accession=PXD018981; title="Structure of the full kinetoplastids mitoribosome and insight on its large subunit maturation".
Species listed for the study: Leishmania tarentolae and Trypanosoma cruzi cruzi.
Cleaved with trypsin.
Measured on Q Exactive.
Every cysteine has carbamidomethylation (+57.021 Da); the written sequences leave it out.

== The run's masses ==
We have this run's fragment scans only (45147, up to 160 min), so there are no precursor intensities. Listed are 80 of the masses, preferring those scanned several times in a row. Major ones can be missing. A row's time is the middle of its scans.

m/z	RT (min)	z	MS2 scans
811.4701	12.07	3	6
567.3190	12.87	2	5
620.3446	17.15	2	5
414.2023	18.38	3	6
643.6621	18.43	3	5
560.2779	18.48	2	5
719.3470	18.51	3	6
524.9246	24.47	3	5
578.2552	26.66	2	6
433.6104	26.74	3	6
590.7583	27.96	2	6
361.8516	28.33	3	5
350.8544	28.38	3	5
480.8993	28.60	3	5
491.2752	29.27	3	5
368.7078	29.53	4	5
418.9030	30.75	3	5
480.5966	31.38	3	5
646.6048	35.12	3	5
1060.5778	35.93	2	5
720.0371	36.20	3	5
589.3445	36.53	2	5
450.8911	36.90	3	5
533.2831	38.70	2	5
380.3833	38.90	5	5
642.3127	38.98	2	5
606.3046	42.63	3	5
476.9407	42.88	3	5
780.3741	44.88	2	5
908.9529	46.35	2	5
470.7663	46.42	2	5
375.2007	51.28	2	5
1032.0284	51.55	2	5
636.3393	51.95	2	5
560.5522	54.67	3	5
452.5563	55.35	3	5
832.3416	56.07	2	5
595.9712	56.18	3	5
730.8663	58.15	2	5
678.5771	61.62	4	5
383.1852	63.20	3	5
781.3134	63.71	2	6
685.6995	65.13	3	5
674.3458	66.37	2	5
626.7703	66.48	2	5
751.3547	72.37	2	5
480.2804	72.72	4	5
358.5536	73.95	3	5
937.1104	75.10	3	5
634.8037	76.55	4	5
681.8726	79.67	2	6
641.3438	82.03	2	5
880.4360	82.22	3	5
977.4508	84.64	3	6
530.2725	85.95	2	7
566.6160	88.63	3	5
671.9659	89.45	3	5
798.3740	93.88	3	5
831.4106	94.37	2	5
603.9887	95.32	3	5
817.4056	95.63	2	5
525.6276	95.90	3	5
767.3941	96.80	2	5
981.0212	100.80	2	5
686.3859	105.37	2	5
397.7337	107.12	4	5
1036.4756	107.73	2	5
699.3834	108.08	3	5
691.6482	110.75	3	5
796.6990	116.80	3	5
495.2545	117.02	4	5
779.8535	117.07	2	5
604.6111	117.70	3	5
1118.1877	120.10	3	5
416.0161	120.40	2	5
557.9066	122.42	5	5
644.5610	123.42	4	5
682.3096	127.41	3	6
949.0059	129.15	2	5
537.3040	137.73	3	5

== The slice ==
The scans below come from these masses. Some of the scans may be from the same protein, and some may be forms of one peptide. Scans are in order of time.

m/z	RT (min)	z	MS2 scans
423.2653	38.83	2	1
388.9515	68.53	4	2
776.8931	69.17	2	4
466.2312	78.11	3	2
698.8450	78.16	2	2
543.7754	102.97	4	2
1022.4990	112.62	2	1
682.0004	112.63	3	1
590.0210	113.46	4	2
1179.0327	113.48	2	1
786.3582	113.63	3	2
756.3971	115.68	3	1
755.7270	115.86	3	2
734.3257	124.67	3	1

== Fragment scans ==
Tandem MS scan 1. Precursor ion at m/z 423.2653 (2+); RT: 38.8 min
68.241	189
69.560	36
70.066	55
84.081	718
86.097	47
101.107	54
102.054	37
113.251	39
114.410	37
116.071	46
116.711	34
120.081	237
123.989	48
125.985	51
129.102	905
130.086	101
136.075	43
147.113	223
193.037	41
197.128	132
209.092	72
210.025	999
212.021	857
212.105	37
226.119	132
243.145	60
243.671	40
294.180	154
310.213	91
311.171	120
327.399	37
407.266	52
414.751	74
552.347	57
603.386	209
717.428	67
Shortlist: {"KNPVIFK": "99%"}
Peak identities:
ion	m/z
y1-H2O	129.102
imm(K-NH3)	84.081
imm(F)	120.081
y1	147.113
y5	603.386
y2	294.180
b2-NH3	226.119
int. NPV	311.171
y1-NH3	130.086
int. PVI	310.213
parent-NH3++	414.751
y6	717.428
b2	243.145
b5	552.347
imm(P)	70.066
a1	101.107
y3	407.266
imm(L/I)	86.097

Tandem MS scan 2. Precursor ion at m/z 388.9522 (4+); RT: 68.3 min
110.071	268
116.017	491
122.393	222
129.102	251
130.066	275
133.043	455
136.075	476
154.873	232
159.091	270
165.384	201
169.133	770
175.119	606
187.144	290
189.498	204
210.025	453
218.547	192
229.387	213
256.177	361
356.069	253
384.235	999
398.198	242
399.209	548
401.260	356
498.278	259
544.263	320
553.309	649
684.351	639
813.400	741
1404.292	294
Shortlist: {"RVQCPVEWVSHR": "99%"}
Peak identities:
ion	m/z
b3	384.235
y6	813.400
y5	684.351
y1	175.119
y3	399.209
imm(C(cam))	133.043
b2	256.177
b4	544.263
imm(W)	159.091
imm(H)	110.071
y4	498.278
y6-H2O++	398.198

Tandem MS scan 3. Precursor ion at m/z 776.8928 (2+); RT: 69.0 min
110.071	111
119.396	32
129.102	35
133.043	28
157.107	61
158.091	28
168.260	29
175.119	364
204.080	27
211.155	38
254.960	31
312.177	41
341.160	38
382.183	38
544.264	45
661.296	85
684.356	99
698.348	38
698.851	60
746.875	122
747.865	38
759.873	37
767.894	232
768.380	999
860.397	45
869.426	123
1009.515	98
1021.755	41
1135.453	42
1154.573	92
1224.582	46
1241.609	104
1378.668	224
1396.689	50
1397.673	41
The same neutral mass as scan 2, at another charge. Shared peaks include scan 2's b4, y1 and y5.
Shortlist: {"RVQCPVEWVSHR": "99%"}
Peak identities:
ion	m/z
parent-NH3++	768.380
y1	175.119
parent-H2O++	767.894
b11	1378.668
b7	869.426
imm(H)	110.071
b10	1241.609
y5	684.356
y8	1009.515
b9	1154.573
y1-H2O	157.107
y11	1396.689
b10-NH3	1224.582
b4	544.264
y2	312.177
y3-NH3	382.183
int. PVEWVS	698.348
y1-NH3	158.091
imm(C(cam))	133.043

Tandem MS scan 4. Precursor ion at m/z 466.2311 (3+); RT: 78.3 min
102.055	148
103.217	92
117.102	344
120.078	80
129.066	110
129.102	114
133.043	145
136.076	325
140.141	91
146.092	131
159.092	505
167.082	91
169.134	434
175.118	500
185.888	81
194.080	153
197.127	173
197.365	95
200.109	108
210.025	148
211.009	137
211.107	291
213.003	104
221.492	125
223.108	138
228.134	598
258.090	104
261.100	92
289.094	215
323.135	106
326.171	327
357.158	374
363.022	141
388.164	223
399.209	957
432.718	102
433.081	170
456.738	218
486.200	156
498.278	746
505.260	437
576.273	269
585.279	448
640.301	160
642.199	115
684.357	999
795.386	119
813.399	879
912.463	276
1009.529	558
Against scan 3, this peptide measures about 156.10 Da lighter. Shared peaks include scan 3's y1, y5 and y8. Moved by the same mass: scan 3's b4 to 388.164 (b3 here).
Shortlist: {"VQCPVEWVSHR": "99%"}
Peak identities:
ion	m/z
y5	684.357
y3	399.209
y6	813.399
y4	498.278
b2	228.134
y8	1009.529
imm(W)	159.092
y1	175.118
y9++	585.279
y8++	505.260
int. PV-CO	169.134
int. CPV	357.158
int. PVE	326.171
b2-NH3	211.107
y7	912.463
y9-H2O++	576.273
b3	388.164
y7++	456.738
int. QC	289.094
int. PV	197.127
y10-H2O++	640.301
int. CPVE	486.200
imm(E)	102.055
imm(C(cam))	133.043
y6-H2O	795.386
y3++	200.109
int. CP	258.090
int. QC-CO	261.100

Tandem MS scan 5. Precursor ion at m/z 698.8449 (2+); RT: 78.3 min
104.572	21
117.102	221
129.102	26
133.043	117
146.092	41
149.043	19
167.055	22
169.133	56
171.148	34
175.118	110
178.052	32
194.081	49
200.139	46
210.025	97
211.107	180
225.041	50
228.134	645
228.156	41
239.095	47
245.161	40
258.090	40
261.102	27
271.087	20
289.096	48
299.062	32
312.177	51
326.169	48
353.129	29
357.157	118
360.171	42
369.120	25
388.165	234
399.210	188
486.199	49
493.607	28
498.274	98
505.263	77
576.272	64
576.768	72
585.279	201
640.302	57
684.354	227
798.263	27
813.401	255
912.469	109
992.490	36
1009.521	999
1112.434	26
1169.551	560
Same neutral mass as scan 4, at another charge and at about the same time. Shared peaks include scan 4's y3, y4, y5, y6, y7, y8, y8++ and y9++.
Shortlist: {"VQCPVEWVSHR": "99%"}
Peak identities:
ion	m/z
y8	1009.521
b2	228.134
y9	1169.551
y6	813.401
b3	388.165
y5	684.354
y9++	585.279
y3	399.210
b2-NH3	211.107
int. CPV	357.157
imm(C(cam))	133.043
y1	175.118
y7	912.469
y4	498.274
y8++	505.263
y9-NH3++	576.768
y9-H2O++	576.272
y10-H2O++	640.302
y2	312.177
int. CPVE	486.199
int. PVE	326.169
int. QC	289.096
a2	200.139
a3	360.171
int. CP	258.090
y8-NH3	992.490
int. QC-CO	261.102

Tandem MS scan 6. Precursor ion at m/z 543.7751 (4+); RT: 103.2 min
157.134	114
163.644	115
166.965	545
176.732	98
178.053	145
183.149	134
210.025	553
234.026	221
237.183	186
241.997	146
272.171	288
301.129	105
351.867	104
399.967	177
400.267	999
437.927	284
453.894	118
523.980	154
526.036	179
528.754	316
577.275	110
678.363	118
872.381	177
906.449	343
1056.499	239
Shortlist: {"AIHRYNWDPLPMYDPRK": "90%"}
Peak identities:
ion	m/z
y3	400.267
y7	906.449
b8++	528.754
b8	1056.499
a2	157.134
b9++	577.275

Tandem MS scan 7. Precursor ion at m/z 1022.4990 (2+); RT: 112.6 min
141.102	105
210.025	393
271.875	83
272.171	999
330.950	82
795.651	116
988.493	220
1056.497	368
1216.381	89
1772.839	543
Shortlist: {"AIHRYNWDPLPMYDPR": "60%"}
Peak identities:
ion	m/z
y2	272.171
b14	1772.839
b8	1056.497
y8	988.493

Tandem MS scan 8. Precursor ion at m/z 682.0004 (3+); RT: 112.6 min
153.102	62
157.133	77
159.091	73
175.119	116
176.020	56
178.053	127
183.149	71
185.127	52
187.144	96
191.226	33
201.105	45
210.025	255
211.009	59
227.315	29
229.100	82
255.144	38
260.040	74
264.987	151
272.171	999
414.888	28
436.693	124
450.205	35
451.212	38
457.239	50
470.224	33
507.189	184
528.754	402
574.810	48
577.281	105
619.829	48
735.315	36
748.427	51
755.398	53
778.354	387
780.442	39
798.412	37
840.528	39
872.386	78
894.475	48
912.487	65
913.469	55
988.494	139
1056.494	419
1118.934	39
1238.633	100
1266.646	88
Compared with scan 6, the neutral mass is about 128.09 Da lighter. Recurring here: that scan's b8, b8++ and b9++. Shifted by that mass: scan 6's y3 to 272.171 (y2 here), y7 to 778.354 (y6 here).
Shortlist: {"AIHRYNWDPLPMYDPR": "90%"}
Peak identities:
ion	m/z
y2	272.171
b8	1056.494
b8++	528.754
y6	778.354
int. PMYD	507.189
y8	988.494
y1	175.119
b9++	577.281
b10	1266.646
int. PM	229.100
a2	157.133
imm(W)	159.091
b6	755.398
b2	185.127
int. PM-CO	201.105
y2-NH3	255.144

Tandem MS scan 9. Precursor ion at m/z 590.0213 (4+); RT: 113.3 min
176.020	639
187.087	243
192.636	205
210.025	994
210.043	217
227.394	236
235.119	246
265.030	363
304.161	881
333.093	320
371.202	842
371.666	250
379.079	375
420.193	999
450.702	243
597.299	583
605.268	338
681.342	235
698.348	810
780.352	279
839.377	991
Shortlist: {"RVDPETWQEVYDPHWDER": "90%"}
Peak identities:
ion	m/z
y6++	420.193
y6	839.377
y2	304.161
b3	371.202
b6	698.348
b5	597.299
y4	605.268
y5++	371.666
int. PH	235.119

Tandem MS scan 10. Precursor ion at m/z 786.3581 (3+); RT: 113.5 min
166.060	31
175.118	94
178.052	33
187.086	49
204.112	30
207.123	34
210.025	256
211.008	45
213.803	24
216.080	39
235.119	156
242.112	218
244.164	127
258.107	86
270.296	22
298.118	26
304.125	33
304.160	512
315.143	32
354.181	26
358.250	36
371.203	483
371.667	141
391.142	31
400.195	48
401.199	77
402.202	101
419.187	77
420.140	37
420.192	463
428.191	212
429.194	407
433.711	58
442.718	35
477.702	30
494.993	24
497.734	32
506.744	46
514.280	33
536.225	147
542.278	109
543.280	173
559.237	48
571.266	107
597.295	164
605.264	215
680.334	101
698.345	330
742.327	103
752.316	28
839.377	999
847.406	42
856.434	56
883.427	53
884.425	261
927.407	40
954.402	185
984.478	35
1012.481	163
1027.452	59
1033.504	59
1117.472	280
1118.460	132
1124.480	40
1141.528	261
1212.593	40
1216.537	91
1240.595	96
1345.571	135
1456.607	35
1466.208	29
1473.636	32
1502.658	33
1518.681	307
Same neutral mass as scan 9, at another charge and at about the same time. Shared peaks include scan 9's b3, b5, b6, y2, y4, y5++, y6 and y6++.
Shortlist: {"RVDPETWQEVYDPHWDER": "99%"}
Peak identities:
ion	m/z
y6	839.377
y2	304.160
b3	371.203
y6++	420.192
b6	698.345
b12	1518.681
y8	1117.472
b9	1141.528
b7	884.425
y4	605.264
y7	954.402
b5	597.295
b8	1012.481
int. PH	235.119
int. DPHW	536.225
y5++	371.667
y10	1345.571
b9++	571.266
y5	742.327
b6-H2O	680.334
b10	1240.595
y1	175.118
y9	1216.537
int. QE	258.107
y3	419.187
b16++	1027.452
b7-H2O++	433.711
a7	856.434
y8++	559.237
b8++	506.744
a10	1212.593
b7++	442.718
y11-NH3	1456.607
int. PH-CO	207.123
y11	1473.636
int. WQ	315.143
b8-H2O++	497.734
y7++	477.702

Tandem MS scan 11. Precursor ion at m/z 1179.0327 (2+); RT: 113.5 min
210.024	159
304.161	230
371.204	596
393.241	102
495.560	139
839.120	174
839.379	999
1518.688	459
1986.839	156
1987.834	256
The same neutral mass as scan 10, at another charge and at about the same time. Recurring here: scan 10's b3, b12, y2 and y6.
Shortlist: {"RVDPETWQEVYDPHWDER": "60%"}
Peak identities:
ion	m/z
y6	839.379
b3	371.204
b12	1518.688
y2	304.161

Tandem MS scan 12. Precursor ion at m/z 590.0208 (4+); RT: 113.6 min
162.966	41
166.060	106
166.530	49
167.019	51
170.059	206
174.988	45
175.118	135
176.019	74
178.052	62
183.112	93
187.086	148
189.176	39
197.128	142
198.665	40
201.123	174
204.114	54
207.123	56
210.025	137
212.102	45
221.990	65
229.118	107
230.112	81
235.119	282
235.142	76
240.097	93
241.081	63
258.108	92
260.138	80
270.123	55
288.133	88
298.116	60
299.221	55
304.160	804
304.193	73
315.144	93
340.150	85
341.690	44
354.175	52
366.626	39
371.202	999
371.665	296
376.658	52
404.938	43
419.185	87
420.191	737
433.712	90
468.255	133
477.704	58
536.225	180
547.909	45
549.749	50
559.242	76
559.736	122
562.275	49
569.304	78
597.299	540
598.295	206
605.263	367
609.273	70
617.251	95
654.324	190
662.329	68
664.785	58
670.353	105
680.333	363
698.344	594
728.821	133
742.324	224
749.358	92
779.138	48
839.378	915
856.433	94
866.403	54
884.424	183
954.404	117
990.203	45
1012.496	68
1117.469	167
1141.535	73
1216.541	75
The same neutral mass as scan 10, in a different charge state and at about the same time. Shared peaks include that scan's y5++, y6, y6++, y7, y7++, y8, y8++ and y9.
Shortlist: {"RVDPETWQEVYDPHWDER": "99%"}
Peak identities:
ion	m/z
b3	371.202
y6	839.378
y2	304.160
y6++	420.191
b6	698.344
b5	597.299
y4	605.263
b6-H2O	680.333
y5++	371.665
int. PH	235.119
y5	742.324
b7	884.424
int. DPHW	536.225
int. EV-CO	201.123
y8	1117.469
y1	175.118
b4	468.255
y7	954.404
int. EV	229.118
a6	670.353
a7	856.433
int. QE-H2O	240.097
int. WQ	315.144
int. QE	258.108
b7-H2O++	433.712
int. TW	288.133
y3	419.185
int. QE-CO	230.112
int. TW-CO	260.138
a5	569.304
y8++	559.242
y9	1216.541
b9	1141.535
y10-NH3++	664.785
y7++	477.704
int. PH-CO	207.123
int. TW-H2O	270.123
b7-H2O	866.403
b3-NH3	354.175

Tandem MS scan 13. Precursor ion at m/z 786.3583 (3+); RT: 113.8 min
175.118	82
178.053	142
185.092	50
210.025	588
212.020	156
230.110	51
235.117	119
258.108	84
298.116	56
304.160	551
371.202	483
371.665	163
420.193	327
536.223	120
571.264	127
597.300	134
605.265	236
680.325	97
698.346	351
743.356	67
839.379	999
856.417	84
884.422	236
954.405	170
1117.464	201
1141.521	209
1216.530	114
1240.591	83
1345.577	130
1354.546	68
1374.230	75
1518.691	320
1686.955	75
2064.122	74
Same precursor as scan 10 and at about the same time. The peaks in common include scan 10's y4, y5++, y6, y6++, y7, y8, y9 and y10.
Shortlist: {"RVDPETWQEVYDPHWDER": "99%"}
Peak identities:
ion	m/z
y6	839.379
y2	304.160
b3	371.202
b6	698.346
y6++	420.193
b12	1518.691
y4	605.265
b7	884.422
b9	1141.521
y8	1117.464
y7	954.405
y5++	371.665
b5	597.300
y10	1345.577
b9++	571.264
int. DPHW	536.223
int. PH	235.117
y9	1216.530
int. QE	258.108
b10	1240.591
y1	175.118

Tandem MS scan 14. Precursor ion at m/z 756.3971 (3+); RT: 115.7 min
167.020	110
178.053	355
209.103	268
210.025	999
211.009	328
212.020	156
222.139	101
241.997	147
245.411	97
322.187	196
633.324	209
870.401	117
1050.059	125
Shortlist: {"AHLVPDQVYYHIPVPPEYK selected as M+2": "60%"}
Peak identities:
ion	m/z
b2	209.103
b6	633.324
b3	322.187

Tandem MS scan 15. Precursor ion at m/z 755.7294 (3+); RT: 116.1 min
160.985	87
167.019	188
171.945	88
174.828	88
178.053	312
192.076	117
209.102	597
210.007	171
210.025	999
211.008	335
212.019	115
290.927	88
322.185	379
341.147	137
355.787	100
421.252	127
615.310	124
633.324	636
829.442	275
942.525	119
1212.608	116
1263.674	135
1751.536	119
Shortlist: {"AHLVPDQVYYHIPVPPEYK": "90%"}
Peak identities:
ion	m/z
b2	209.102
b3	322.185
y7	829.442
int. PDQ	341.147
b4	421.252
y5-H2O	615.310
y8	942.525

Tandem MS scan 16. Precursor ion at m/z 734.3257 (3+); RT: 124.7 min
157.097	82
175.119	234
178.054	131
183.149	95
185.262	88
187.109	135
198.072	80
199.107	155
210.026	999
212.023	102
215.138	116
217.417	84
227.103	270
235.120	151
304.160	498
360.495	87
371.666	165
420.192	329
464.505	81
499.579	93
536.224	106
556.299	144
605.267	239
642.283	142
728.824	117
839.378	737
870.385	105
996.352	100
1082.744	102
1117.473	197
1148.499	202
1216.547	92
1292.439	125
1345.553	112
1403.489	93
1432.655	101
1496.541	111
Against scan 10, this peptide measures about 156.10 Da lighter. Shared peaks include that scan's y1, y2, y4, y5++, y6, y6++, y8 and y9.
Shortlist: {"VDPETWQEVYDPHWDER": "90%"}
Peak identities:
ion	m/z
y6	839.378
y2	304.160
y6++	420.192
int. PE	227.103
y4	605.267
y1	175.119
y8	1117.473
y5++	371.666
int. PE-CO	199.107
int. PH	235.120
int. PETWQ	642.283
a2	187.109
b11-NH3	1345.553
int. DPHW	536.224
y9	1216.547

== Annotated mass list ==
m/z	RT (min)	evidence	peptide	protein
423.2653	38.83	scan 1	KNPVIFK	Uncharacterized protein (A0A2V2UUB6)
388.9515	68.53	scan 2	RVQCPVEWVSHR	Uncharacterized protein (A0A2V2UUB6)
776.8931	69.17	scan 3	RVQCPVEWVSHR	Uncharacterized protein (A0A2V2UUB6)
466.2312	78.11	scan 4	VQCPVEWVSHR	Uncharacterized protein (A0A2V2UUB6)
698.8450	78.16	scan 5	VQCPVEWVSHR	Uncharacterized protein (A0A2V2UUB6)
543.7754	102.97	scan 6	AIHRYNWDPLPMYDPRK	Uncharacterized protein (A0A2V2UUB6)
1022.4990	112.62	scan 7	AIHRYNWDPLPMYDPR (uncertain)	Uncharacterized protein (A0A2V2UUB6), if the peptide is right
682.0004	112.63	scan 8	AIHRYNWDPLPMYDPR	Uncharacterized protein (A0A2V2UUB6)
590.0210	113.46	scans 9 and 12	RVDPETWQEVYDPHWDER	Uncharacterized protein (A0A2V2UUB6)
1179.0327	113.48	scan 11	RVDPETWQEVYDPHWDER (uncertain)	Uncharacterized protein (A0A2V2UUB6), if the peptide is right
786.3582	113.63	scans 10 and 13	RVDPETWQEVYDPHWDER	Uncharacterized protein (A0A2V2UUB6)
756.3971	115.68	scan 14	AHLVPDQVYYHIPVPPEYK selected as M+2 (uncertain)	Uncharacterized protein (A0A2V2UUB6), if the peptide is right
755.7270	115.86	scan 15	AHLVPDQVYYHIPVPPEYK	Uncharacterized protein (A0A2V2UUB6)
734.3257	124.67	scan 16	VDPETWQEVYDPHWDER	Uncharacterized protein (A0A2V2UUB6)

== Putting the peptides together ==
- Scans 1, 2, 3, 4, 5, 6, 8, 9, 10, 12, 13, 15 and 16: 8 peptides of Uncharacterized protein (C4B63_84g23, A0A2V2UUB6, Trypanosoma cruzi). These scans cover residues 10-16, 34-50, 57-93 and 105-116 of its 153 residues. Scans 7, 11 and 14 may belong here too.